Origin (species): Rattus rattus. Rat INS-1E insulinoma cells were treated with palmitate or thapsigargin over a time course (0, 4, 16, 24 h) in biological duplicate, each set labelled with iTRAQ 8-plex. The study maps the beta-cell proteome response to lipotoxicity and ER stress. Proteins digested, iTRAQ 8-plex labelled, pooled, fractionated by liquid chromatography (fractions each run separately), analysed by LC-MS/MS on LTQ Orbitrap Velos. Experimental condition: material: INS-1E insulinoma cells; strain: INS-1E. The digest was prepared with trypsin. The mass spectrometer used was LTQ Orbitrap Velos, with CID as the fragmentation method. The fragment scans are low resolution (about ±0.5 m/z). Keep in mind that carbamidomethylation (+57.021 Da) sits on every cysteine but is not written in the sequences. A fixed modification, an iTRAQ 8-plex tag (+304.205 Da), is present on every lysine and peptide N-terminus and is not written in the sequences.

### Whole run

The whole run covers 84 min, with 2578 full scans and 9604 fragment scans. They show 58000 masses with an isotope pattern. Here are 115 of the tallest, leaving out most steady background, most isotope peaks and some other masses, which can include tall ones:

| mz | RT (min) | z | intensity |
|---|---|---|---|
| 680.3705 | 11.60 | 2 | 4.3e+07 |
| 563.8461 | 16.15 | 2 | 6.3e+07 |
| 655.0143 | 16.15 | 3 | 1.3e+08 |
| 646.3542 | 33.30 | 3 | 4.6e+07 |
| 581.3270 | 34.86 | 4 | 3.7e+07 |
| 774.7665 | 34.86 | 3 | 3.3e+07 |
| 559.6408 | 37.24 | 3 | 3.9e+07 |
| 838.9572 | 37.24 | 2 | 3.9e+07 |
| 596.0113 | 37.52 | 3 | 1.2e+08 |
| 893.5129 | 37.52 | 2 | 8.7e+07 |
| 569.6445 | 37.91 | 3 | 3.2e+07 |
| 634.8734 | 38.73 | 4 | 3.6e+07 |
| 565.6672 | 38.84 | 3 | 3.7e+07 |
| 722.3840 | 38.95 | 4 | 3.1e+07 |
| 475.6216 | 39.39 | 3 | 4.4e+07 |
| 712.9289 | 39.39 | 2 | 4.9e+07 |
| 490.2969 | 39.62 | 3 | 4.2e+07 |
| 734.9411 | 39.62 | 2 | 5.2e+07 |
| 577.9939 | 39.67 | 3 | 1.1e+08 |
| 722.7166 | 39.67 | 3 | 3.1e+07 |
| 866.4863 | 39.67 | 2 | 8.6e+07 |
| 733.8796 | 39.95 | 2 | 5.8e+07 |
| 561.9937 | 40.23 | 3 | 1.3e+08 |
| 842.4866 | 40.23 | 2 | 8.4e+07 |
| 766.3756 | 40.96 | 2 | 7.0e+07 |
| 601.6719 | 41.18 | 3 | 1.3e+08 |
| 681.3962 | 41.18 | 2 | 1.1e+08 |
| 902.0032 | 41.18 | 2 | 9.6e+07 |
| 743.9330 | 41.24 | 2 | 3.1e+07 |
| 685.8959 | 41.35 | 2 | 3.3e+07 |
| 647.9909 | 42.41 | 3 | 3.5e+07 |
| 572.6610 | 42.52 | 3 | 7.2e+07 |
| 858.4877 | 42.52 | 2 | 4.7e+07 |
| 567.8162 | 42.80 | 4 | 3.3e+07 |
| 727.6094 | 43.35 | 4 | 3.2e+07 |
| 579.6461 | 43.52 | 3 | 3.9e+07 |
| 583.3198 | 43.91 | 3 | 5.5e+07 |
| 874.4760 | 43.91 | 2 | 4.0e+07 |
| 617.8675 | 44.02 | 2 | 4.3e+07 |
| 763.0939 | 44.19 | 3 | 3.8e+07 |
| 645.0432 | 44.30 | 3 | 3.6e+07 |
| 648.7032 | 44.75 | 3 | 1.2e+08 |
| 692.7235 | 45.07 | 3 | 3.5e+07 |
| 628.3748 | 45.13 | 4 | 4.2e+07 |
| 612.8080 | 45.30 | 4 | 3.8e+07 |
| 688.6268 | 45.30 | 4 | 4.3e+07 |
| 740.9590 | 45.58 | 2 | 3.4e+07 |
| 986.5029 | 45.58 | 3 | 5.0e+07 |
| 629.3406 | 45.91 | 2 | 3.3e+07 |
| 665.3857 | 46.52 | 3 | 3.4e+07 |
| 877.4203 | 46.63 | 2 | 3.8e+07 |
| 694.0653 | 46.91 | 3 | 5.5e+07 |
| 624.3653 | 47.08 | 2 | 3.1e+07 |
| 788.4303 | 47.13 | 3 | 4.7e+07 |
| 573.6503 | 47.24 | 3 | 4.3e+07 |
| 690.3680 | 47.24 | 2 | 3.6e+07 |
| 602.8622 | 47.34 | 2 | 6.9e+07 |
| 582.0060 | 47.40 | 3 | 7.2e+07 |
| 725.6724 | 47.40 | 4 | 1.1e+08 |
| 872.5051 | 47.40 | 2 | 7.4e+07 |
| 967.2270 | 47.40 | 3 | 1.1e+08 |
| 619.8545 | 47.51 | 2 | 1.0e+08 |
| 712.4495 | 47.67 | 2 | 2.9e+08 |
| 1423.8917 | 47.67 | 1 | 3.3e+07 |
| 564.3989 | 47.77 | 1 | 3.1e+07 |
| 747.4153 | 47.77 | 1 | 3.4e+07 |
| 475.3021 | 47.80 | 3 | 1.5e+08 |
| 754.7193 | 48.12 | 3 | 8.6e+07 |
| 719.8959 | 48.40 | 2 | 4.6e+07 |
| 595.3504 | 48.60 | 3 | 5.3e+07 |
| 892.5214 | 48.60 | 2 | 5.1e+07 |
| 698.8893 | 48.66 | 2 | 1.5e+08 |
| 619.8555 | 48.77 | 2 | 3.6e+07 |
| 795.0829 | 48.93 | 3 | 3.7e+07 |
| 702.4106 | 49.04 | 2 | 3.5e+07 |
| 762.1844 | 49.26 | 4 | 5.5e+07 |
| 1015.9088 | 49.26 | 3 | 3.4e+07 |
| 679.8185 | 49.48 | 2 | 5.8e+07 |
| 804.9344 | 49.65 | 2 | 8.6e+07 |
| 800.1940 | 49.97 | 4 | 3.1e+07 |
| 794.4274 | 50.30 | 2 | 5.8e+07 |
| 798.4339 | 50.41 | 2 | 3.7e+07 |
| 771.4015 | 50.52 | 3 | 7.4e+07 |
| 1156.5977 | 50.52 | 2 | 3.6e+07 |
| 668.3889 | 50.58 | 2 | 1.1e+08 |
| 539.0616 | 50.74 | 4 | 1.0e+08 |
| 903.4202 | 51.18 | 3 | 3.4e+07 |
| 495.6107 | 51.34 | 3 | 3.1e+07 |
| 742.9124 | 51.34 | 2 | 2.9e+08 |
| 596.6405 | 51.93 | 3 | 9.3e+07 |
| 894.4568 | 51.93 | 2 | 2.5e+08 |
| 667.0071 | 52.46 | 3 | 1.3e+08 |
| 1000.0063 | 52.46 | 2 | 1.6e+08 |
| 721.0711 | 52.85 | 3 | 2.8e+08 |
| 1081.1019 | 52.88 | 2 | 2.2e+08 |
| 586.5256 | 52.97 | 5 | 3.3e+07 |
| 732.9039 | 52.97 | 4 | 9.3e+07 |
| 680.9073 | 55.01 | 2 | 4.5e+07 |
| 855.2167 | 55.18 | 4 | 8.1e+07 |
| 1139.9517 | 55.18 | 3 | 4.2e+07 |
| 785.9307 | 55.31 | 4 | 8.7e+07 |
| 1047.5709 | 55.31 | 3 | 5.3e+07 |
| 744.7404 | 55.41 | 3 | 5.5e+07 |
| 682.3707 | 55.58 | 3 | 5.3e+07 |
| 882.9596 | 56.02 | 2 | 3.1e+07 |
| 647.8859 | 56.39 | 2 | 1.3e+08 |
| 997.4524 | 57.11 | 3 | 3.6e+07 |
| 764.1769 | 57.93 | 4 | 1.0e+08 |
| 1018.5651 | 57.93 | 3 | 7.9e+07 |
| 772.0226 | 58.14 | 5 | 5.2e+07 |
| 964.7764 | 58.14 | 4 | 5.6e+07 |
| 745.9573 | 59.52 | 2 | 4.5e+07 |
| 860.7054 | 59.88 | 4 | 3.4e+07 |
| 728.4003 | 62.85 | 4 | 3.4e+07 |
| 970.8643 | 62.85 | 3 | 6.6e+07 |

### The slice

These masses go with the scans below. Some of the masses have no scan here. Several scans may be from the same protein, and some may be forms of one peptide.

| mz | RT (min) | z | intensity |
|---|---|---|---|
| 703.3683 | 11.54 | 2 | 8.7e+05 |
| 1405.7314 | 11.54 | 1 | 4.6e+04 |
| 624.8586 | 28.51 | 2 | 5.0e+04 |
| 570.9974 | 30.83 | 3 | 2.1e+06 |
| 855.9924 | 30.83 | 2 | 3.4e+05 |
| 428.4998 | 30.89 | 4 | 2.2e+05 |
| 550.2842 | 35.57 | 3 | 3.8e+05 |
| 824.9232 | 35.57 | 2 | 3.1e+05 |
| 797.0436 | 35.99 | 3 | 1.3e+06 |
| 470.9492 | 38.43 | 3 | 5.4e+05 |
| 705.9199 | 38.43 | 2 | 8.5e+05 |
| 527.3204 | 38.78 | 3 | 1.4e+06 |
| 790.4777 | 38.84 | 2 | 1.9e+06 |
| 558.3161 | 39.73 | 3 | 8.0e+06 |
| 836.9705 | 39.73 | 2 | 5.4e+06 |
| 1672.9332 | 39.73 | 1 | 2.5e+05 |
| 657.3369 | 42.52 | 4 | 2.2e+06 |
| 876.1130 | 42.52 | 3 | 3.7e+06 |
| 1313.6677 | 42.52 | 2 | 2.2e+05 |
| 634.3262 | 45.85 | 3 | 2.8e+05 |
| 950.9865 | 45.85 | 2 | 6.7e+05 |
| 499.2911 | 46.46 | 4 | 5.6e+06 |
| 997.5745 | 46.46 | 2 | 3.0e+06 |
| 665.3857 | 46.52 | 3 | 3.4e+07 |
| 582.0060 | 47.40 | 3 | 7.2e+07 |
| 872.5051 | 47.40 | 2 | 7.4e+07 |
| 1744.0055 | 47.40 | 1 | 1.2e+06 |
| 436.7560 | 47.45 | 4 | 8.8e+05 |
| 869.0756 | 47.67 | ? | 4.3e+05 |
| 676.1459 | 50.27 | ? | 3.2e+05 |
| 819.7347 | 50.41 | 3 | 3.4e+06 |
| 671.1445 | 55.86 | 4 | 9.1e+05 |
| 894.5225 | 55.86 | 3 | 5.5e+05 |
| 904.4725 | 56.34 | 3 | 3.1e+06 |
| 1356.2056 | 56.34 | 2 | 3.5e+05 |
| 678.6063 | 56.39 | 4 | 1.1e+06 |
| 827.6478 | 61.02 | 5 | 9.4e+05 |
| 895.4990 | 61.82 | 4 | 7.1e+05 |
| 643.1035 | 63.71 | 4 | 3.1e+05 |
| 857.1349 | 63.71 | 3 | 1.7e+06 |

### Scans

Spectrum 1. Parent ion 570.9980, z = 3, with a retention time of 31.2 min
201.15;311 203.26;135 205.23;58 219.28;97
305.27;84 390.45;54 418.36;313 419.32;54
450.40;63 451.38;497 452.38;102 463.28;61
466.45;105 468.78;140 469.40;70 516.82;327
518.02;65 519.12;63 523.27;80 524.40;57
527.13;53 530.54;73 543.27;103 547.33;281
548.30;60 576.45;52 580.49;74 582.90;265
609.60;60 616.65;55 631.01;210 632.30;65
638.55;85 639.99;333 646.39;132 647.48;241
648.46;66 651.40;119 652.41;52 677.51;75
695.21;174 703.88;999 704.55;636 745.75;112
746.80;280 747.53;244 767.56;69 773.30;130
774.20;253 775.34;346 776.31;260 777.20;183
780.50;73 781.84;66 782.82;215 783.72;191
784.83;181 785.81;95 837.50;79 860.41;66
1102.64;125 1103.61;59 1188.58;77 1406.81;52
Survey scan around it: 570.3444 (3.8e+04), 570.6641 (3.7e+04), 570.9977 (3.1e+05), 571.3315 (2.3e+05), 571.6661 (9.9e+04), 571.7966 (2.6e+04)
Match: LEVEREAEK 99%
Protein: Leucine-rich repeat-containing protein 59 (Lrrc59, Q5RJR8, Rattus norvegicus)
Peak assignments:
  418.36 b1
  419.32 b1 iso1
  451.38 y1
  452.38 y1 iso1
  466.45 b5^2+
  468.78 y5^2+
  547.33 b2
  548.30 b2 iso1
  580.49 y2
  582.90 y7^2+
  631.01 b8^2+
  638.55 y8-H2O^2+
  646.39 b3
  647.48 y8^2+
  651.40 y3
  652.41 y3 iso1
  775.34 b4
  780.50 y4

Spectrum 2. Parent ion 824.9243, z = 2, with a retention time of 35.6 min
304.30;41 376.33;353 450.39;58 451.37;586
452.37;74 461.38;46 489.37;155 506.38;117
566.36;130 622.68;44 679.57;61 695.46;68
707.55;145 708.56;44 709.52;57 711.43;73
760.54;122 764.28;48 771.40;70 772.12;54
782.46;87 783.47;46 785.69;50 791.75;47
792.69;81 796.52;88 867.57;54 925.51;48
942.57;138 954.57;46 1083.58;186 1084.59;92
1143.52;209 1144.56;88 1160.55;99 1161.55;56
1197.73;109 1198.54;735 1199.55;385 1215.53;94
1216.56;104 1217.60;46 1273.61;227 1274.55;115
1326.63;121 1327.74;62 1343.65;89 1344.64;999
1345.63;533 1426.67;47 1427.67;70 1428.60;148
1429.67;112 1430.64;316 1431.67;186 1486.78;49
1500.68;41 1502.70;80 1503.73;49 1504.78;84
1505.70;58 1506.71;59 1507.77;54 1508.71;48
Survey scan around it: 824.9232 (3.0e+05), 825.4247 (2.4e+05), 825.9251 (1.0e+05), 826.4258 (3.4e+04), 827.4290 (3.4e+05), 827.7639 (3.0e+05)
Match: ALW[+31.9898]CSEDK 90%
Protein: Serine-threonine kinase receptor-associated protein (Strap, Q5XIG8, Rattus norvegicus)
Peak assignments:
  376.33 b1
  451.37 y1
  452.37 y1 iso1
  461.38 a2
  489.37 b2
  566.36 y2
  679.57 a3
  695.46 y3
  707.55 b3
  708.56 b3 iso1
  782.46 y4
  783.47 y4 iso1
  867.57 b4
  925.51 y5-NH3
  942.57 y5
  954.57 b5
  1083.58 b6
  1084.59 b6 iso1
  1143.52 y6-NH3
  1144.56 y6-NH3 iso1
  1160.55 y6
  1161.55 y6 iso1
  1198.54 b7
  1199.55 b7 iso1
  1273.61 y7
  1274.55 y7 iso1

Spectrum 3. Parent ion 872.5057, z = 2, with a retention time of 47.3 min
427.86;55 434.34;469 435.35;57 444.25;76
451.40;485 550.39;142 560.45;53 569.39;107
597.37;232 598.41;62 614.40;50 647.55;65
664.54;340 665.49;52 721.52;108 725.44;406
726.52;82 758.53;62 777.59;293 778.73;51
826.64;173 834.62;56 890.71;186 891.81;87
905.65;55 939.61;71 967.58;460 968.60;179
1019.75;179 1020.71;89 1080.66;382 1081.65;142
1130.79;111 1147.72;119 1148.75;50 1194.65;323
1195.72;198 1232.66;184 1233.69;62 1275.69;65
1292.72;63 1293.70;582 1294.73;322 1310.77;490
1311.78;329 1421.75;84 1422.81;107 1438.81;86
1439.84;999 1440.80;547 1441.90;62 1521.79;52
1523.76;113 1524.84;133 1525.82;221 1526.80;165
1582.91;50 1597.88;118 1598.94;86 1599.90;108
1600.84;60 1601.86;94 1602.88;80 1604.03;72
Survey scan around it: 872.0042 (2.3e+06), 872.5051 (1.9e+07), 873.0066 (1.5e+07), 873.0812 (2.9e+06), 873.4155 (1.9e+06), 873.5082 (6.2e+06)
Match: EYQELLNVK 99%
Protein: Peripherin (Prph, P21807, Rattus norvegicus)
Peak assignments:
  434.34 b1
  435.35 b1 iso1
  451.40 y1
  550.39 y2
  569.39 a2
  597.37 b2
  598.41 b2 iso1
  664.54 y3
  665.49 y3 iso1
  725.44 b3
  726.52 b3 iso1
  777.59 y4
  778.73 y4 iso1
  890.71 y5
  891.81 y5 iso1
  939.61 a5
  967.58 b5
  968.60 b5 iso1
  1019.75 y6
  1020.71 y6 iso1
  1080.66 b6
  1081.65 b6 iso1
  1130.79 y7-NH3
  1147.72 y7
  1148.75 y7 iso1
  1194.65 b7
  1195.72 b7 iso1
  1275.69 b8-H2O
  1292.72 y8-H2O
  1293.70 b8
  1294.73 b8 iso1
  1310.77 y8
  1311.78 y8 iso1

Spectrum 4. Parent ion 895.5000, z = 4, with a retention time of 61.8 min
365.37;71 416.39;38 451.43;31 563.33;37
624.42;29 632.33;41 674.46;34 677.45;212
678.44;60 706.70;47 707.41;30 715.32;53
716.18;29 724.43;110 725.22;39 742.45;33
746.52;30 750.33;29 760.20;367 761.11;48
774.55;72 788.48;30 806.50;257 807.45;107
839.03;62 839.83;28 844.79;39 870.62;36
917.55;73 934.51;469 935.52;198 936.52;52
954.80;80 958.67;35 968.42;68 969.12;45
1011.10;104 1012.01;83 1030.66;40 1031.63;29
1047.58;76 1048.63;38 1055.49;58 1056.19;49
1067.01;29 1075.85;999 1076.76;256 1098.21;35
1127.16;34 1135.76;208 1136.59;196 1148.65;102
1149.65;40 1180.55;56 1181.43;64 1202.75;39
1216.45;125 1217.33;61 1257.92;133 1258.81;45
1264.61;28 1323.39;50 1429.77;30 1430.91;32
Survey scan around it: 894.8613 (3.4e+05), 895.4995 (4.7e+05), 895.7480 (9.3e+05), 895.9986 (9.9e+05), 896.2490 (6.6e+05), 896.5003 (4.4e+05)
Match: LQEVIAGKAPEYLEPLATLQENM[+15.9949]QIR 99%
Protein: Breast cancer metastasis-suppressor 1-like (Predicted), isoform CRA_b (Brms1l, B1WC78, Rattus norvegicus)
Peak assignments:
  416.39 y3
  563.33 y4
  677.45 y5
  678.44 y5 iso1
  724.43 b8^2+
  746.52 a4
  760.20 b9^2+
  774.55 b4
  788.48 y6-H2O
  806.50 y6
  807.45 y6 iso1
  870.62 b5-NH3
  934.51 y7
  935.52 y7 iso1
  954.80 b12^2+
  958.67 b6
  1011.10 b13^2+
  1047.58 y8
  1048.63 y8 iso1
  1075.85 b14^2+
  1148.65 y9
  1149.65 y9 iso1
  1216.45 b17^2+
  1257.92 b18-H2O^2+
  1323.39 b19^2+
  1429.77 y12
  1430.91 b8-NH3

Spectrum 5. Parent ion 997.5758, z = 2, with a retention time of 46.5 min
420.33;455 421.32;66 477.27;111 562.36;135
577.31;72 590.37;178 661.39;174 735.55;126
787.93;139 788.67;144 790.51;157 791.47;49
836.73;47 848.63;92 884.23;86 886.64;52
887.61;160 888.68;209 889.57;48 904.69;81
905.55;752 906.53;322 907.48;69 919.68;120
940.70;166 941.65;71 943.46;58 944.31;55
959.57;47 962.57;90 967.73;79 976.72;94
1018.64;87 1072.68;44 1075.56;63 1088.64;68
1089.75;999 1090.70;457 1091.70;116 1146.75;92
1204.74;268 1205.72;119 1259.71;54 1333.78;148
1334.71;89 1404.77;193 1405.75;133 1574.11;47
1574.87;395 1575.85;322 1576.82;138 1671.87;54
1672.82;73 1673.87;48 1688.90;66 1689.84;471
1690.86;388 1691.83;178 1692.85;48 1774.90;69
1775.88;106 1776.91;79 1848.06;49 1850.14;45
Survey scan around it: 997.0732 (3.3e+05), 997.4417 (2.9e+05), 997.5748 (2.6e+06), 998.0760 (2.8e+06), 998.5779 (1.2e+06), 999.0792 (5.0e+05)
Match: DGLAEDLGALKQR 99%
Protein: Peripherin (Prph, P21807, Rattus norvegicus)
Peak assignments:
  420.33 b1
  421.32 b1 iso1
  477.27 b2
  562.36 a3
  590.37 b3
  661.39 b4
  735.55 y3
  787.93 y12^2+
  790.51 b5
  791.47 b5 iso1
  848.63 y4
  887.61 b6-H2O
  905.55 b6
  906.53 b6 iso1
  919.68 y5
  959.57 y6-NH3
  976.72 y6
  1018.64 b7
  1072.68 y7-NH3
  1075.56 b8
  1089.75 y7
  1090.70 y7 iso1
  1146.75 b9
  1204.74 y8
  1205.72 y8 iso1
  1259.71 b10
  1333.78 y9
  1334.71 y9 iso1
  1404.77 y10
  1405.75 y10 iso1
  1574.87 y12
  1575.85 y12 iso1

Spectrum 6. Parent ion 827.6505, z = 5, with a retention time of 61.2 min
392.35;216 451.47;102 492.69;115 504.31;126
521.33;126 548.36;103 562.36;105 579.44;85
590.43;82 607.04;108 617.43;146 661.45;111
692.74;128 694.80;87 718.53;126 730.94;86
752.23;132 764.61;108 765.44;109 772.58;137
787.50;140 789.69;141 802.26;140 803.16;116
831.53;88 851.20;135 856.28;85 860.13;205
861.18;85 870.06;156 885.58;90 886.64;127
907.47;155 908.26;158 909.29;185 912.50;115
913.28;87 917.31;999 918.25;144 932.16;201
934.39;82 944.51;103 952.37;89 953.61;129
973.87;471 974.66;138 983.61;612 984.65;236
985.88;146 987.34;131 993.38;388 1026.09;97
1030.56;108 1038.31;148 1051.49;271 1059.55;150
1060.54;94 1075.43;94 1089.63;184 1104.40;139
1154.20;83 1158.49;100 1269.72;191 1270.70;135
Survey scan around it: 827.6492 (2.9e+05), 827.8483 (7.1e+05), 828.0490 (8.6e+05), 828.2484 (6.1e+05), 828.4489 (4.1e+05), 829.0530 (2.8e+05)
Match: SCEQSM[+31.9898]VEQLDKLLNDTSKPVGLLLSER 85%
Protein: BRCA2 and CDKN1A interacting protein (Bccip, D3ZB65, Rattus norvegicus)
Peak assignments:
  392.35 b1
  504.31 y4
  617.43 y5
  787.50 y7
  886.64 y8
  917.31 y14^2+
  973.87 y15^2+
  983.61 y9
  984.65 y9 iso1
  993.38 y21^3+
  1059.55 b6
  1060.54 b6 iso1
  1158.49 b7

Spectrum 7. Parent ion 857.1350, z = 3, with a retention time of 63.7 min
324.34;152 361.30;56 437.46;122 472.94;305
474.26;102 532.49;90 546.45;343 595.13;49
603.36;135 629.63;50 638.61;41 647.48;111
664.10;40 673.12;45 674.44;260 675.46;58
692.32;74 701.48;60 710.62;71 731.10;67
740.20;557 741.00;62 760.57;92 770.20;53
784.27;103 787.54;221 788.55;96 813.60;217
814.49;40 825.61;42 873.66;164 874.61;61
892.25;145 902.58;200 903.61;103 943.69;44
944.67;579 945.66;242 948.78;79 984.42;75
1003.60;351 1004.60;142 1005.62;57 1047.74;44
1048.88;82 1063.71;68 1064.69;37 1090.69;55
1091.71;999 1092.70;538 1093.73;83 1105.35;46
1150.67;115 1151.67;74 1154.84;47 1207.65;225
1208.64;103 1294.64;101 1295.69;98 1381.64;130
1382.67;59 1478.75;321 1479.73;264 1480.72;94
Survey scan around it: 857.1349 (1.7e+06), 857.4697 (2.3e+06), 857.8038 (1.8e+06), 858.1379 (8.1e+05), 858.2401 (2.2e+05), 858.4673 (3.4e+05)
Match: RADILAFPSSGFTDLAEIVSR 99%
Protein: Patatin-like phospholipase domain containing 6 (Pnpla6, M0R715, Rattus norvegicus)
Peak assignments:
  324.34 b3^2+
  361.30 y3
  437.46 b5^2+
  472.94 b6^2+
  474.26 y4
  532.49 b2
  546.45 b7^2+
  603.36 y5
  638.61 b9^2+
  647.48 b3
  673.12 b10-H2O^2+
  674.44 y6
  675.46 y6 iso1
  701.48 b11-H2O^2+
  710.62 b11^2+
  731.10 y14-H2O^2+
  740.20 y14^2+
  760.57 b4
  784.27 b12^2+
  787.54 y7
  788.55 y7 iso1
  813.60 y15^2+
  825.61 b13-H2O^2+
  873.66 b5
  874.61 b5 iso1
  892.25 b14^2+
  902.58 y8
  903.61 y8 iso1
  944.67 b6
  945.66 b6 iso1
  948.78 b15^2+
  1003.60 y9
  1004.60 y9 iso1
  1048.88 b17^2+
  1063.71 a7
  1091.71 b7
  1092.70 b7 iso1
  1105.35 b18^2+
  1150.67 y10
  1151.67 y10 iso1
  1154.84 b19^2+
  1207.65 y11
  1208.64 y11 iso1
  1294.64 y12
  1295.69 y12 iso1
  1381.64 y13
  1382.67 y13 iso1
  1478.75 y14
  1479.73 y14 iso1

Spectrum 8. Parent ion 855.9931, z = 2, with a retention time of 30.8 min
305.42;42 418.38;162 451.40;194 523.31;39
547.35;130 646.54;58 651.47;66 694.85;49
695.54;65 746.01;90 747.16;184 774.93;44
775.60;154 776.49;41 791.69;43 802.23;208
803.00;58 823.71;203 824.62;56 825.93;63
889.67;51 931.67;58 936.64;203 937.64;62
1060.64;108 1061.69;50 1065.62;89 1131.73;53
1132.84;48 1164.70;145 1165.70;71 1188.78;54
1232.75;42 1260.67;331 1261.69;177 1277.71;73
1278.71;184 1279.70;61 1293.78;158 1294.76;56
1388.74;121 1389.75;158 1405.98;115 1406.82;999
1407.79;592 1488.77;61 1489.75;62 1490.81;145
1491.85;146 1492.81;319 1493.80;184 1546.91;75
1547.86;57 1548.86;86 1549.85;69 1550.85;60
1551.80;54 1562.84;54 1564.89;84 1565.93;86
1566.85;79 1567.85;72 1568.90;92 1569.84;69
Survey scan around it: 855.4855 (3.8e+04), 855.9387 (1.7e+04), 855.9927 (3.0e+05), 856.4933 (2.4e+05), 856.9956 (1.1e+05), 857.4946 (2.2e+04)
The same neutral mass as scan 1, in a different charge state and at about the same time. Shared peaks include scan 1's b1, b2, b3, b4, y1 and y3.
Match: LEVEREAEK 99%
Protein: Leucine-rich repeat-containing protein 59 (Lrrc59, Q5RJR8, Rattus norvegicus)
Peak assignments:
  418.38 b1
  451.40 y1
  547.35 b2
  646.54 b3
  651.47 y3
  775.60 b4
  776.49 b4 iso1
  931.67 b5
  936.64 y5
  937.64 y5 iso1
  1060.64 b6
  1061.69 b6 iso1
  1065.62 y6
  1131.73 b7
  1164.70 y7
  1165.70 y7 iso1
  1232.75 a8
  1260.67 b8
  1261.69 b8 iso1
  1293.78 y8
  1294.76 y8 iso1

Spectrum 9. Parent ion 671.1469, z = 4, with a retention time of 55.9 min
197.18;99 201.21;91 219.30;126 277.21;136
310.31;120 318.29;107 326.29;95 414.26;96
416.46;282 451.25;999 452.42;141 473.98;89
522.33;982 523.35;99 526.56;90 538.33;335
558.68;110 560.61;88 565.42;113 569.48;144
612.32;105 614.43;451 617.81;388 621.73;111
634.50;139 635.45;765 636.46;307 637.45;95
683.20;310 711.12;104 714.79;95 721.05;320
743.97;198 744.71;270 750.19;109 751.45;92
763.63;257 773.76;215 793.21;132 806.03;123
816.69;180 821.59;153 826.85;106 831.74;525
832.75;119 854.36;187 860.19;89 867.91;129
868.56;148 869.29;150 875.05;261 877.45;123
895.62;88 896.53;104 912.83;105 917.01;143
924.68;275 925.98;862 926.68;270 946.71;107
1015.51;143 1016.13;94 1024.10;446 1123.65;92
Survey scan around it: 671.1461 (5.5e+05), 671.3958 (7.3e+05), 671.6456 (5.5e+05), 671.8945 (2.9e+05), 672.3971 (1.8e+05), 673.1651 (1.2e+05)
Match: W[+31.9898]LDLKDNPLDPVLAK 90%
Protein: Leucine-rich repeat-containing protein 59 (Lrrc59, Q5RJR8, Rattus norvegicus)
Peak assignments:
  318.29 y3^2+
  416.46 y5^2+
  451.25 y1
  452.42 y1 iso1
  473.98 y6^2+
  522.33 y2
  635.45 y3
  751.45 b3
  763.63 b7^2+
  831.74 y5
  832.75 y5 iso1
  868.56 b9^2+
  925.98 b10^2+
  946.71 y6
  1024.10 b12^2+ or y13^2+

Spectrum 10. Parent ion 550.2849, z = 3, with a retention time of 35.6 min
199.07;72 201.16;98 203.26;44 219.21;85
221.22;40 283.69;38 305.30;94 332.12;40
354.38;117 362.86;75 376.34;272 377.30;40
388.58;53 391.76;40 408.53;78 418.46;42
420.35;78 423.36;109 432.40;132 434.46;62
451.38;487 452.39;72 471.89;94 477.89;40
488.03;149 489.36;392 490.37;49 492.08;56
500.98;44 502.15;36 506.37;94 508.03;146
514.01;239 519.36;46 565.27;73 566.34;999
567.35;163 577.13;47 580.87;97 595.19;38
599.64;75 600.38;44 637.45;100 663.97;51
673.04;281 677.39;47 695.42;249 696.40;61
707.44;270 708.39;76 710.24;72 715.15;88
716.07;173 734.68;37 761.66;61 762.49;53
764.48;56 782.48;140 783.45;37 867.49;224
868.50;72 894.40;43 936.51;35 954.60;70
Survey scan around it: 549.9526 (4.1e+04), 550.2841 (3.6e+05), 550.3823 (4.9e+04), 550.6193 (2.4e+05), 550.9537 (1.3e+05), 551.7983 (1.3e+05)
The same neutral mass as scan 2, at another charge and at about the same time. Recurring here: scan 2's b2, b3, b4, b5, y1, y2, y3 and y4.
Match: ALW[+31.9898]CSEDK 90%
Protein: Serine-threonine kinase receptor-associated protein (Strap, Q5XIG8, Rattus norvegicus)
Peak assignments:
  283.69 y2^2+
  354.38 b3^2+
  376.34 b1
  377.30 b1 iso1
  391.76 y4^2+
  451.38 y1
  452.39 y1 iso1
  471.89 y5^2+
  477.89 b5^2+
  489.36 b2
  490.37 b2 iso1
  566.34 y2
  567.35 y2 iso1
  580.87 y6^2+
  637.45 y7^2+
  677.39 y3-H2O
  695.42 y3
  696.40 y3 iso1
  707.44 b3
  708.39 b3 iso1
  764.48 y4-H2O
  782.48 y4
  783.45 y4 iso1
  867.49 b4
  868.50 b4 iso1
  936.51 b5-H2O
  954.60 b5

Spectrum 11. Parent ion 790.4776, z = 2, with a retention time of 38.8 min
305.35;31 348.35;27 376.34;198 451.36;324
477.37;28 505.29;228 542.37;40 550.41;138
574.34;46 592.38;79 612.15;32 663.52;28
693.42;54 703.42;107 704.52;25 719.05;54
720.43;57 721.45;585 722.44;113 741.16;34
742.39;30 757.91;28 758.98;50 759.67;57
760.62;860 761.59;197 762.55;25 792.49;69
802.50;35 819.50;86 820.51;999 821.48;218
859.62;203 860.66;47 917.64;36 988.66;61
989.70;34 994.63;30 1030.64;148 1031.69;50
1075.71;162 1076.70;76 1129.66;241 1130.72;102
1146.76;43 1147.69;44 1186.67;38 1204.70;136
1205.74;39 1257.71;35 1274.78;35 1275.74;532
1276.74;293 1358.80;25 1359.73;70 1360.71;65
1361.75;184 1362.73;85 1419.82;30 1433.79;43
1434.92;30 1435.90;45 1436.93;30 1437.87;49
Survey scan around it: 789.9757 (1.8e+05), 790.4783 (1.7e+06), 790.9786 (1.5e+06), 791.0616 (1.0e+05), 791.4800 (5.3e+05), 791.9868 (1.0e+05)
Match: AESEVPIVK 99%
Protein: Centrosomal protein 170 (Cep170, A0A0G2K315, Rattus norvegicus)
Peak assignments:
  348.35 a1
  376.34 b1
  451.36 y1
  477.37 a2
  505.29 b2
  550.41 y2
  574.34 b3-H2O
  592.38 b3
  663.52 y3
  693.42 a4
  703.42 b4-H2O
  704.52 b4-H2O iso1
  721.45 b4
  722.44 b4 iso1
  760.62 y4
  761.59 y4 iso1
  792.49 a5
  802.50 b5-H2O
  820.51 b5
  821.48 b5 iso1
  859.62 y5
  860.66 y5 iso1
  917.64 b6
  988.66 y6
  989.70 y6 iso1
  1030.64 b7
  1031.69 b7 iso1
  1075.71 y7
  1076.70 y7 iso1
  1129.66 b8
  1130.72 b8 iso1
  1186.67 y8-H2O
  1204.70 y8
  1205.74 y8 iso1

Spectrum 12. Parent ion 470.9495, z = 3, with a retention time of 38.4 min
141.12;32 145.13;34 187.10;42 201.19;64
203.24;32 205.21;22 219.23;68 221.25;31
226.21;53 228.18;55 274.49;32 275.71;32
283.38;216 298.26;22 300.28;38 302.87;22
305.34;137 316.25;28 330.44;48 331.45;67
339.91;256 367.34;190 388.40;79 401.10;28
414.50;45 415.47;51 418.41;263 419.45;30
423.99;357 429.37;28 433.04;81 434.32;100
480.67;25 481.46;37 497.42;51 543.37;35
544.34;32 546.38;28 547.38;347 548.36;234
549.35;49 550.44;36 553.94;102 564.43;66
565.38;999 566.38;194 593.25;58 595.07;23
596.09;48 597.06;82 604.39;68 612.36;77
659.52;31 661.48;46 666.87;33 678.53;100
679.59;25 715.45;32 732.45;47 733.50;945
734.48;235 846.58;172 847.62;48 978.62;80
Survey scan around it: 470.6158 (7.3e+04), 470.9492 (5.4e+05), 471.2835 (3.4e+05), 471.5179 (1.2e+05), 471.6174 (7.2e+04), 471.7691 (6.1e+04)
Match: LEGELNK 99%
Protein: Spliceosome associated factor 3, U4/U6 recycling protein (Sart3, D3ZAS8, Rattus norvegicus)
Peak assignments:
  226.21 y1^2+
  283.38 y2^2+
  339.91 y3^2+
  367.34 b4^2+
  418.41 b1
  419.45 b1 iso1
  423.99 b5^2+
  433.04 y5^2+
  434.32 y1-NH3
  497.42 y6^2+
  547.38 b2
  565.38 y2
  566.38 y2 iso1
  604.39 b3
  661.48 y3-NH3
  678.53 y3
  679.59 y3 iso1
  715.45 b4-H2O
  733.50 b4
  734.48 b4 iso1
  846.58 b5
  847.62 b5 iso1

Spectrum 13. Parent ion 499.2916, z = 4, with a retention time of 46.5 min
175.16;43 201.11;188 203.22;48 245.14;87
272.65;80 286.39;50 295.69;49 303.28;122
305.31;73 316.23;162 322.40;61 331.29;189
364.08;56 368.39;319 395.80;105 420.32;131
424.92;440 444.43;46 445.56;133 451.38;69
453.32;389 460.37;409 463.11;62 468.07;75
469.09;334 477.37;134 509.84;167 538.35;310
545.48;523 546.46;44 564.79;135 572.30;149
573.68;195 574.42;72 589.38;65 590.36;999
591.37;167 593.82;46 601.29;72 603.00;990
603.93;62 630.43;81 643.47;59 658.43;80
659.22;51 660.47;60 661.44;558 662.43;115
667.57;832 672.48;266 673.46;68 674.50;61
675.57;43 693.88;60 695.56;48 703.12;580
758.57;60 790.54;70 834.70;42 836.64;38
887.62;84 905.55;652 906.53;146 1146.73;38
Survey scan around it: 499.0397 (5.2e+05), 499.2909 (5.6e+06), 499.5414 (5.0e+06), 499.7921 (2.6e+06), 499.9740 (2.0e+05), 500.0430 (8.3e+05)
The same neutral mass as scan 5, at another charge and at about the same time. Shared peaks include that scan's b1, b2, b3, b4, b5, b6 and b9.
Match: DGLAEDLGALKQR 99%
Protein: Peripherin (Prph, P21807, Rattus norvegicus)
Peak assignments:
  175.16 y1
  303.28 y2
  331.29 b4^2+
  364.08 y7^3+
  368.39 y3^2+
  395.80 b5^2+
  420.32 b1
  424.92 y4^2+
  444.43 b6-H2O^2+
  445.56 y9^3+
  453.32 b6^2+
  460.37 y5^2+
  469.09 y10^3+
  477.37 b2
  509.84 b7^2+
  538.35 b8^2+
  545.48 y7^2+
  564.79 b9-H2O^2+
  572.30 b3-H2O
  573.68 b9^2+
  590.36 b3
  591.37 b3 iso1
  603.00 y8^2+
  630.43 b10^2+
  643.47 b4-H2O
  658.43 y9-H2O^2+
  661.44 b4
  662.43 b4 iso1
  667.57 y9^2+
  703.12 y10^2+
  790.54 b5
  905.55 b6
  906.53 b6 iso1
  1146.73 b9

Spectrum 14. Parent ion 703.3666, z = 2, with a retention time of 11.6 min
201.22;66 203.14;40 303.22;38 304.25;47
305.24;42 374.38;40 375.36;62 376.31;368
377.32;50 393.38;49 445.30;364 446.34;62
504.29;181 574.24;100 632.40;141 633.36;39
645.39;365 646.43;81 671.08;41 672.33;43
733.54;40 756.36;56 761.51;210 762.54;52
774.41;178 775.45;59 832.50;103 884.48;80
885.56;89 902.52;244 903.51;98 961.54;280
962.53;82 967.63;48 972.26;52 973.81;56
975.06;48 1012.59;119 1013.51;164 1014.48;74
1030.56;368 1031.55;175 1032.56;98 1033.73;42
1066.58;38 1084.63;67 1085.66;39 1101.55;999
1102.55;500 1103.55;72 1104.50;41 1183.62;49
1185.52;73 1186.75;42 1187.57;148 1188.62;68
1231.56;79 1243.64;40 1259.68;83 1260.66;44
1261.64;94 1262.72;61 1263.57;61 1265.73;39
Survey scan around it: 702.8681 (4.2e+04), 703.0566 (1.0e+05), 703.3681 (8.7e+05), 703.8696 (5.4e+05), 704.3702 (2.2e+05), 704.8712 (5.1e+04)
Match: AQQEAEAAQR 99%
Protein: Tubulin-folding cofactor B (Tbcb, Q1RP74, Rattus norvegicus)
Peak assignments:
  303.22 y2
  374.38 y3
  376.31 b1
  377.32 b1 iso1
  445.30 y4
  446.34 y4 iso1
  504.29 b2
  574.24 y5
  632.40 b3
  633.36 b3 iso1
  645.39 y6
  646.43 y6 iso1
  733.54 a4
  756.36 y7-H2O
  761.51 b4
  762.54 b4 iso1
  774.41 y7
  775.45 y7 iso1
  832.50 b5
  884.48 y8-H2O
  902.52 y8
  903.51 y8 iso1
  961.54 b6
  962.53 b6 iso1
  1012.59 y9-H2O
  1013.51 y9-NH3
  1030.56 y9
  1031.55 y9 iso1
  1231.56 b9

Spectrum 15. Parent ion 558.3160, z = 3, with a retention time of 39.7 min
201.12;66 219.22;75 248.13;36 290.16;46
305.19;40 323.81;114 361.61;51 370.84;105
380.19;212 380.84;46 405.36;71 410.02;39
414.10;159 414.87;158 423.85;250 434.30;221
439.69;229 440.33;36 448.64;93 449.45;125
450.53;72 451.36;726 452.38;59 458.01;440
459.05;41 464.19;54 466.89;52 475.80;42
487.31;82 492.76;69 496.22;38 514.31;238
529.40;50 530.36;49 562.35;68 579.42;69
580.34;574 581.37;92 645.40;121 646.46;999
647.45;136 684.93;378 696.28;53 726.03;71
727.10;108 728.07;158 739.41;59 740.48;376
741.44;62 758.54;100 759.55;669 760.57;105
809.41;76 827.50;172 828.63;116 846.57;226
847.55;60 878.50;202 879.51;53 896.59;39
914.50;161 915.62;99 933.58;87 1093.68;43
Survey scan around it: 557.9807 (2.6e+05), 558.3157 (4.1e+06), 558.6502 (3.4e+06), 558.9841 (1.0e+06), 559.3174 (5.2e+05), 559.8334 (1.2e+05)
Match: ELVLSSCEK 99%
Protein: BRCA2 and CDKN1A interacting protein (Bccip, D3ZB65, Rattus norvegicus)
Peak assignments:
  323.81 b3^2+
  370.84 y3^2+
  380.19 b4^2+
  405.36 y4-H2O^2+
  423.85 b5^2+
  434.30 b1
  451.36 y1
  452.38 y1 iso1
  458.01 y5^2+
  514.31 y6^2+
  529.40 b2-H2O
  562.35 y2-H2O
  580.34 y2
  581.37 y2 iso1
  646.46 b3
  647.45 b3 iso1
  740.48 y3
  741.44 y3 iso1
  759.55 b4
  760.57 b4 iso1
  809.41 y4-H2O
  827.50 y4
  828.63 y4 iso1
  846.57 b5
  847.55 b5 iso1
  914.50 y5
  933.58 b6
  1093.68 b7

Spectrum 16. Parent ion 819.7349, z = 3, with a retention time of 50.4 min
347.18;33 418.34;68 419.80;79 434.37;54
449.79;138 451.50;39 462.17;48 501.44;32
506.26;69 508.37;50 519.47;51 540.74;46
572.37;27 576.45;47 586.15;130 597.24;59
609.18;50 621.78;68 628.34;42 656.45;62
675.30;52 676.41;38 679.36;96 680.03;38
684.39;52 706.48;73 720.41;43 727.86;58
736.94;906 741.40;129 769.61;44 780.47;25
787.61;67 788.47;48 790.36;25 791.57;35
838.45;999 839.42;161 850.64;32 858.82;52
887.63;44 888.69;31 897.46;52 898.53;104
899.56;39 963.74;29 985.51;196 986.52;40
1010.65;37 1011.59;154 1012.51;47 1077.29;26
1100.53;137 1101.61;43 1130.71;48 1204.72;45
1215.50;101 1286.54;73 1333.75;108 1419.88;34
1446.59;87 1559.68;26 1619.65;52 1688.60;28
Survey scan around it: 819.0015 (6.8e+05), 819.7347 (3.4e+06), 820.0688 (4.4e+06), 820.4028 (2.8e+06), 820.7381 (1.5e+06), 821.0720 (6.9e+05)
Match: LTHLEICADDFPGSSATYR 99%
Protein: tRNA N(3)-cytidine methyltransferase (Mettl2, A6HJX3, Rattus norvegicus)
Peak assignments:
  418.34 b1
  419.80 y8^2+
  449.79 b5^2+
  501.44 b2-H2O
  519.47 b2
  586.15 b7^2+
  597.24 y5
  628.34 a3
  656.45 b3
  679.36 b9^2+
  684.39 y6
  727.86 b10-H2O^2+
  736.94 b10^2+
  741.40 y7
  769.61 b4
  780.47 y14^2+
  838.45 y8
  839.42 y8 iso1
  887.63 b13^2+
  898.53 b5
  899.56 b5 iso1
  985.51 y9
  986.52 y9 iso1
  1011.59 b6
  1012.51 b6 iso1
  1100.53 y10
  1101.61 y10 iso1
  1215.50 y11
  1286.54 y12
  1446.59 y13
  1559.68 y14
  1688.60 y15

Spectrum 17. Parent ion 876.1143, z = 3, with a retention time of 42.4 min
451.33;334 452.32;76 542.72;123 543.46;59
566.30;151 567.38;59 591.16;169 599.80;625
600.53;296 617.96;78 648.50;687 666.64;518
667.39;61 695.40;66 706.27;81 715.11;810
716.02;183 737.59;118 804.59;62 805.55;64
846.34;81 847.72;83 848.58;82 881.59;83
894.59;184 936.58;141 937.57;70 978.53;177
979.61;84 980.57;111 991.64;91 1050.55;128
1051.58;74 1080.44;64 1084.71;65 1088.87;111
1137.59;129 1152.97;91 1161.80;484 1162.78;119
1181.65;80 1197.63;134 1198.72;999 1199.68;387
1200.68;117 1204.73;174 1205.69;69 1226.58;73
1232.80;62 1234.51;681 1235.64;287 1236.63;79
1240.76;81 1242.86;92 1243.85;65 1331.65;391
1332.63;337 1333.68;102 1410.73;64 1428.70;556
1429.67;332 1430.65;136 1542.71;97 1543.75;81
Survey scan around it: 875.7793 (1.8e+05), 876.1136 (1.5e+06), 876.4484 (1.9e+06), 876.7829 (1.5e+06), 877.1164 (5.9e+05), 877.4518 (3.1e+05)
Match: KW[+31.9898]ENPPPSNAGLEDFER 90%
Protein: cAMP-dependent protein kinase catalytic subunit beta (Prkacb, Q05759, Rattus norvegicus)
Peak assignments:
  451.33 y3
  452.32 y3 iso1
  566.30 y4
  567.38 y4 iso1
  599.80 b4^2+
  617.96 y11^2+
  648.50 b5^2+
  666.64 y12^2+
  695.40 y5
  715.11 y13^2+
  737.59 b1
  846.34 b9^2+
  881.59 b10^2+
  936.58 y8 or y16-H2O^2+
  1050.55 y9
  1051.58 y9 iso1
  1084.71 b3
  1088.87 b14^2+
  1137.59 y10
  1181.65 b4-NH3
  1198.72 b4
  1199.68 b4 iso1
  1226.58 b16^2+
  1234.51 y11
  1235.64 y11 iso1
  1331.65 y12
  1332.63 y12 iso1
  1410.73 y13-H2O
  1428.70 y13
  1429.67 y13 iso1
  1542.71 y14
  1543.75 y14 iso1

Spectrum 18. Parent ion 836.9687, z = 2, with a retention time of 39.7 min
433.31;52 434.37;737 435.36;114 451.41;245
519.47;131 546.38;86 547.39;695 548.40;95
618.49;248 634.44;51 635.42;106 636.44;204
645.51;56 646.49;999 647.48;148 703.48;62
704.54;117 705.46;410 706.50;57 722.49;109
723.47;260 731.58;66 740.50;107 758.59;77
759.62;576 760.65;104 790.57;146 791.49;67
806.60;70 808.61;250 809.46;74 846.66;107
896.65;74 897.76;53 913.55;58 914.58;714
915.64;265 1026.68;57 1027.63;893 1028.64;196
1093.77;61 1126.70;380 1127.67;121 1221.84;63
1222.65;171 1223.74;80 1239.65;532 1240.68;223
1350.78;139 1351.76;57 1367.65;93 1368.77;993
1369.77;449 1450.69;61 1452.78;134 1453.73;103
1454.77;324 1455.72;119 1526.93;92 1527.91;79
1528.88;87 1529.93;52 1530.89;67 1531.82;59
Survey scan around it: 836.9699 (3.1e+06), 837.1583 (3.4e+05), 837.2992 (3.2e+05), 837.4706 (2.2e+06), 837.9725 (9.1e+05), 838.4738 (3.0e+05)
The same neutral mass as scan 15, at another charge and at about the same time. Recurring here: that scan's b1, b3, b4, b5, b7, y1, y3 and y5.
Match: ELVLSSCEK 99%
Protein: BRCA2 and CDKN1A interacting protein (Bccip, D3ZB65, Rattus norvegicus)
Peak assignments:
  433.31 y1-H2O
  434.37 b1
  435.36 b1 iso1
  451.41 y1
  519.47 a2
  547.39 b2
  548.40 b2 iso1
  618.49 a3
  646.49 b3
  647.48 b3 iso1
  722.49 y3-H2O
  723.47 y3-NH3
  731.58 a4
  740.50 y3
  759.62 b4
  760.65 b4 iso1
  846.66 b5
  896.65 y5-H2O
  897.76 y5-H2O iso1
  914.58 y5
  1027.63 y6
  1028.64 y6 iso1
  1093.77 b7
  1126.70 y7
  1127.67 y7 iso1
  1221.84 y8-H2O
  1222.65 b8
  1223.74 b8 iso1
  1239.65 y8
  1240.68 y8 iso1

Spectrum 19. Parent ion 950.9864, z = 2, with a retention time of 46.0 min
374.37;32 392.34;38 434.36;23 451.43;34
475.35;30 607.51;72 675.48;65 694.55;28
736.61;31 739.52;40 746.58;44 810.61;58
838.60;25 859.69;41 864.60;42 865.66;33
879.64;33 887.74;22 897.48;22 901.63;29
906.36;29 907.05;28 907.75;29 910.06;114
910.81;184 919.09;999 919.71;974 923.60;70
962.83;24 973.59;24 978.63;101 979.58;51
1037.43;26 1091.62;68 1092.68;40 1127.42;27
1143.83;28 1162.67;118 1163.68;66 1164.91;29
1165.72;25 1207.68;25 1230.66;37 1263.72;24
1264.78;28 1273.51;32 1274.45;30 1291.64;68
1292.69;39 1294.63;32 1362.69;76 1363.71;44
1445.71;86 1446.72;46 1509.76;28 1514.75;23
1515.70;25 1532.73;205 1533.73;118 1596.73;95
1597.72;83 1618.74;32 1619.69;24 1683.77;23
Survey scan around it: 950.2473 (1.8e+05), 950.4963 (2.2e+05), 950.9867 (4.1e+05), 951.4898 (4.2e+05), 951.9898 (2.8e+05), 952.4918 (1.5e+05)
Match: SM[+15.9949]AEALNQEFLATR 90%
Protein: Peripherin (Prph, P21807, Rattus norvegicus)
Peak assignments:
  392.34 b1
  607.51 y5
  736.61 y6
  739.52 b4
  810.61 b5
  864.60 y7
  923.60 b6
  978.63 y8
  979.58 y8 iso1
  1091.62 y9
  1092.68 y9 iso1
  1162.67 y10
  1163.68 y10 iso1
  1291.64 y11
  1292.69 y11 iso1
  1294.63 b9
  1362.69 y12
  1363.71 y12 iso1
  1509.76 y13

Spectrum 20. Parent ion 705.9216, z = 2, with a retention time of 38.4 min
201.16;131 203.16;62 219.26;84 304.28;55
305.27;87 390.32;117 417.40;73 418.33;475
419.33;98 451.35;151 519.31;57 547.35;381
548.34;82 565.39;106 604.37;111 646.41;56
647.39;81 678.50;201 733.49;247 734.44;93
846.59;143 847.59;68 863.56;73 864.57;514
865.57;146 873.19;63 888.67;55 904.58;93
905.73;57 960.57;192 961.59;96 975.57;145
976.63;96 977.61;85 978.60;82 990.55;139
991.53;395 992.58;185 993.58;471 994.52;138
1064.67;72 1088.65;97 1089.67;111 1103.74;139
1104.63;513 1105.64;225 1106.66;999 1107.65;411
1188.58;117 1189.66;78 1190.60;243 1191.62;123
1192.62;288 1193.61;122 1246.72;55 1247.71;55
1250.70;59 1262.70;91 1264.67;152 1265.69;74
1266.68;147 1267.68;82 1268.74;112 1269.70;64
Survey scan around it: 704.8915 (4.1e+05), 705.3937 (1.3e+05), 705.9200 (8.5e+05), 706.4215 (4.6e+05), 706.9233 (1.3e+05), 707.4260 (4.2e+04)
The same neutral mass as scan 12, in a different charge state and at about the same time. Shared peaks include scan 12's b1, b2, b3, b4, b5, y2 and y3.
Match: LEGELNK 99%
Protein: Spliceosome associated factor 3, U4/U6 recycling protein (Sart3, D3ZAS8, Rattus norvegicus)
Peak assignments:
  390.32 a1
  418.33 b1
  419.33 b1 iso1
  451.35 y1
  519.31 a2
  547.35 b2
  565.39 y2
  604.37 b3
  678.50 y3
  733.49 b4
  734.44 b4 iso1
  846.59 b5
  864.57 y5
  865.57 y5 iso1
  960.57 b6
  961.59 b6 iso1
  975.57 y6-H2O
  976.63 y6-H2O iso1
  993.58 y6
  994.52 y6 iso1

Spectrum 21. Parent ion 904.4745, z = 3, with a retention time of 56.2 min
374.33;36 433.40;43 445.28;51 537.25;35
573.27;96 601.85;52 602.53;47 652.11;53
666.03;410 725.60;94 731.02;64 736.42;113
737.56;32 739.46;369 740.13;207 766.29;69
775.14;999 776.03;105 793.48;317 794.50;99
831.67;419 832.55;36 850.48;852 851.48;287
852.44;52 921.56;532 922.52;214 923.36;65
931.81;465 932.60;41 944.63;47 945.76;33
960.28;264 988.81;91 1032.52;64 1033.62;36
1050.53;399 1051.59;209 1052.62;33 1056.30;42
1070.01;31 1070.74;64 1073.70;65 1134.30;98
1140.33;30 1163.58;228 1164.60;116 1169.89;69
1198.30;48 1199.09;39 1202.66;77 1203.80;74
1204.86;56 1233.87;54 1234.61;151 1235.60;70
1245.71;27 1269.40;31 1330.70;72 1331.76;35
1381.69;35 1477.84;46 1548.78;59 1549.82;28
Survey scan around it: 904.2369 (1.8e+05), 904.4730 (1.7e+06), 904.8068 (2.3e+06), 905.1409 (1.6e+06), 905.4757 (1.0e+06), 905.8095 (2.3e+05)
Match: QLRELEEQFALEAGGYQAGAAR 99%
Protein: Peripherin (Prph, P21807, Rattus norvegicus)
Peak assignments:
  374.33 y4
  433.40 b1
  445.28 y5
  573.27 y6
  601.85 b7^2+
  666.03 b8^2+
  736.42 y7
  737.56 y7 iso1
  739.46 b9^2+
  775.14 b10^2+
  793.48 y8
  794.50 y8 iso1
  831.67 b11^2+
  850.48 y9
  851.48 y9 iso1
  921.56 y10
  922.52 y10 iso1
  931.81 b13^2+
  944.63 b5
  945.76 b5 iso1
  960.28 b14^2+
  988.81 b15^2+
  1032.52 y11-H2O
  1033.62 y11-H2O iso1
  1050.53 y11
  1051.59 y11 iso1
  1070.01 b16^2+
  1073.70 b6
  1134.30 b17^2+
  1140.33 y21^2+
  1163.58 y12
  1164.60 y12 iso1
  1169.89 b18^2+
  1198.30 b19^2+
  1202.66 b7
  1233.87 b20^2+
  1234.61 y13
  1235.60 y13 iso1
  1269.40 b21^2+
  1330.70 b8
  1331.76 b8 iso1
  1381.69 y14
  1477.84 b9
  1548.78 b10
  1549.82 b10 iso1

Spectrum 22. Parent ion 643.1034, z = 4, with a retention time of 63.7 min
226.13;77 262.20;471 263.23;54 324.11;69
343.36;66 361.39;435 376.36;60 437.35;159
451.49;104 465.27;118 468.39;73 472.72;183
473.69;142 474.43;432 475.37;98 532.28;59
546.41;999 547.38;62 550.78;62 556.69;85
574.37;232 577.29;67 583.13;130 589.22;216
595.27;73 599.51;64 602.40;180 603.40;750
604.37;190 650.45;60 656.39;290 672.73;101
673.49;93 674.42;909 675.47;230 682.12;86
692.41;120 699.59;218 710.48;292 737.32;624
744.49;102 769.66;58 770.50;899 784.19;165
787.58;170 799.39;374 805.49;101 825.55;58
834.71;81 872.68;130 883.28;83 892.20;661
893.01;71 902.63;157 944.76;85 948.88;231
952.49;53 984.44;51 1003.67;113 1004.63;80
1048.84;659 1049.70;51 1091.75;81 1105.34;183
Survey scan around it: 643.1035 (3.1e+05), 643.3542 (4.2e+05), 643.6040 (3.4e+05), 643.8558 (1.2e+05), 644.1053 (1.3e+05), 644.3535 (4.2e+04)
The same neutral mass as scan 7, at another charge and at about the same time. The peaks in common include that scan's b18^2+, y3, y4, y5, y6, y7, y8 and y9.
Match: RADILAFPSSGFTDLAEIVSR 99%
Protein: Patatin-like phospholipase domain containing 6 (Pnpla6, M0R715, Rattus norvegicus)
Peak assignments:
  262.20 y2
  343.36 y3-H2O
  361.39 y3
  437.35 b5^2+
  474.43 y4
  475.37 y4 iso1
  532.28 b2
  546.41 b7^2+
  603.40 y5
  674.42 y6
  675.47 y6 iso1
  682.12 b10^2+
  710.48 b11^2+
  769.66 y7-H2O
  770.50 y7-NH3
  784.19 b12^2+
  787.58 y7
  825.55 b13-H2O^2+
  834.71 b13^2+
  883.28 b14-H2O^2+
  892.20 b14^2+
  902.63 y8
  944.76 b6
  948.88 b15^2+
  1003.67 y9
  1004.63 y9 iso1
  1048.84 b17^2+
  1091.75 b7
  1105.34 b18^2+

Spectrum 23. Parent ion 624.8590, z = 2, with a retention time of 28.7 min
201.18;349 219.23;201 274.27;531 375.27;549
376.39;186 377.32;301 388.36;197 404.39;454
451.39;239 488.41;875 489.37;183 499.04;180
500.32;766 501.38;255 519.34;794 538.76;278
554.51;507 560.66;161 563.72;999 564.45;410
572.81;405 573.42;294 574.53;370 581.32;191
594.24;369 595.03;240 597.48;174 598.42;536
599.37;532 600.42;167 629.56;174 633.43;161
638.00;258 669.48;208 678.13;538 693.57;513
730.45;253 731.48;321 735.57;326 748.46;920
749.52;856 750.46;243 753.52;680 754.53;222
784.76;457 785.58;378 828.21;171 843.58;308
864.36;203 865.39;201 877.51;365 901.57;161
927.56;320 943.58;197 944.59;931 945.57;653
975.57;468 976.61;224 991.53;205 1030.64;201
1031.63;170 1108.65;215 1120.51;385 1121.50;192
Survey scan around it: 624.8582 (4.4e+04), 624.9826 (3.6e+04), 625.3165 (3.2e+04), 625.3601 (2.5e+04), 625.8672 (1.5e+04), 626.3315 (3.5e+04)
Match: TLTEPEVR 80%
Protein: Polo-like kinase 5 (Plk5, A0ABK0L0P7, Rattus norvegicus), if the peptide is right
Peak assignments:
  274.27 y2
  500.32 y4
  519.34 b2
  730.45 y6
  731.48 b4-H2O
  843.58 y7
  975.57 b6
  976.61 b6 iso1

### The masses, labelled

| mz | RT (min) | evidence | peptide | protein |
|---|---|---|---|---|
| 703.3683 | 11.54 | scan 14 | AQQEAEAAQR | Tbcb |
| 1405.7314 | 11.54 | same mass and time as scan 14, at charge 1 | AQQEAEAAQR | Tbcb |
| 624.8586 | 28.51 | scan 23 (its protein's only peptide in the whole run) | TLTEPEVR (uncertain) | Plk5, if the peptide is right (rests on one peptide) |
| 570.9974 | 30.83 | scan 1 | LEVEREAEK | Lrrc59 |
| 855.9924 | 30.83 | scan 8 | LEVEREAEK | Lrrc59 |
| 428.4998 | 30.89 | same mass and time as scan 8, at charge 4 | LEVEREAEK | Lrrc59 |
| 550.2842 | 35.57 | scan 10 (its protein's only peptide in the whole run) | ALW[+31.9898]CSEDK | Strap (rests on one peptide) |
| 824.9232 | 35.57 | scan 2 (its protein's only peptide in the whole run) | ALW[+31.9898]CSEDK | Strap (rests on one peptide) |
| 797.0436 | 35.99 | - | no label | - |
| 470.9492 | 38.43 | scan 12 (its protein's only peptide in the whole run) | LEGELNK | Sart3 (rests on one peptide) |
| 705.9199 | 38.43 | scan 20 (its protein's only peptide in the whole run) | LEGELNK | Sart3 (rests on one peptide) |
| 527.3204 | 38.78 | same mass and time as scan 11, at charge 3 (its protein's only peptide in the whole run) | AESEVPIVK | Cep170 (rests on one peptide) |
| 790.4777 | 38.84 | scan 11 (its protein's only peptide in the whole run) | AESEVPIVK | Cep170 (rests on one peptide) |
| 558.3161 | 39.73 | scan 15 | ELVLSSCEK | Bccip |
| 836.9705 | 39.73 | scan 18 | ELVLSSCEK | Bccip |
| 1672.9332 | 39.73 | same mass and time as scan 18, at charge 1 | ELVLSSCEK | Bccip |
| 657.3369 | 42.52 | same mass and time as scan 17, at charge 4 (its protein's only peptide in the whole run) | KW[+31.9898]ENPPPSNAGLEDFER | Prkacb (rests on one peptide) |
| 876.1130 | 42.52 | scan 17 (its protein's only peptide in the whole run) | KW[+31.9898]ENPPPSNAGLEDFER | Prkacb (rests on one peptide) |
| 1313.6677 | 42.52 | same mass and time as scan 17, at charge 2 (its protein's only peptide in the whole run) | KW[+31.9898]ENPPPSNAGLEDFER | Prkacb (rests on one peptide) |
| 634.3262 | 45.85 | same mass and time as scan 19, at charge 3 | SM[+15.9949]AEALNQEFLATR | Prph |
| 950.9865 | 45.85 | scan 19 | SM[+15.9949]AEALNQEFLATR | Prph |
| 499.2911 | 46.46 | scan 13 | DGLAEDLGALKQR | Prph |
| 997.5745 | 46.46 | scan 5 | DGLAEDLGALKQR | Prph |
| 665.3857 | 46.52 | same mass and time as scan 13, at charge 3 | DGLAEDLGALKQR | Prph |
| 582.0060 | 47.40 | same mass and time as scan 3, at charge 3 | EYQELLNVK | Prph |
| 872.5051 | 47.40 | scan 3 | EYQELLNVK | Prph |
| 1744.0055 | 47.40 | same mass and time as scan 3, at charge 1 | EYQELLNVK | Prph |
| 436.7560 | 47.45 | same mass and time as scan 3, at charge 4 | EYQELLNVK | Prph |
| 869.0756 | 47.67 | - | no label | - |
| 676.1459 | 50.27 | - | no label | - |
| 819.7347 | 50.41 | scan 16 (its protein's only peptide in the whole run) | LTHLEICADDFPGSSATYR | Mettl2 (rests on one peptide) |
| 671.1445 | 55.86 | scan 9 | W[+31.9898]LDLKDNPLDPVLAK | Lrrc59 |
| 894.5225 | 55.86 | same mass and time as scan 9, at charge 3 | W[+31.9898]LDLKDNPLDPVLAK | Lrrc59 |
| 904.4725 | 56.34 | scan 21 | QLRELEEQFALEAGGYQAGAAR | Prph |
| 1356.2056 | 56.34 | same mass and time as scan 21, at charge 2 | QLRELEEQFALEAGGYQAGAAR | Prph |
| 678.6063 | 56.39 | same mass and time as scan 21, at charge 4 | QLRELEEQFALEAGGYQAGAAR | Prph |
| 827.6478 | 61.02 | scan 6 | SCEQSM[+31.9898]VEQLDKLLNDTSKPVGLLLSER | Bccip |
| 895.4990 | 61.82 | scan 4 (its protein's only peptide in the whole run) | LQEVIAGKAPEYLEPLATLQENM[+15.9949]QIR | Brms1l (rests on one peptide) |
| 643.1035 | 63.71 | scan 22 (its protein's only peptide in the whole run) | RADILAFPSSGFTDLAEIVSR | Pnpla6 (rests on one peptide) |
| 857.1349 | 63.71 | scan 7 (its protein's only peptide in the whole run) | RADILAFPSSGFTDLAEIVSR | Pnpla6 (rests on one peptide) |

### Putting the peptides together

- Scans 1, 8 and 9: 2 peptides of Leucine-rich repeat-containing protein 59 (Lrrc59, Q5RJR8, Rattus norvegicus). These scans cover residues 112-126 and 163-171 of its 307 residues.
- Scans 3, 5, 13, 19 and 21: 4 peptides of Peripherin (Prph, P21807, Rattus norvegicus). These scans cover residues 78-91, 167-179, 336-357 and 375-383 of its 468 residues.
- Scans 6, 15 and 18: 2 peptides of BRCA2 and CDKN1A interacting protein (Bccip, D3ZB65, Rattus norvegicus). These scans cover residues 203-239 of its 370 residues.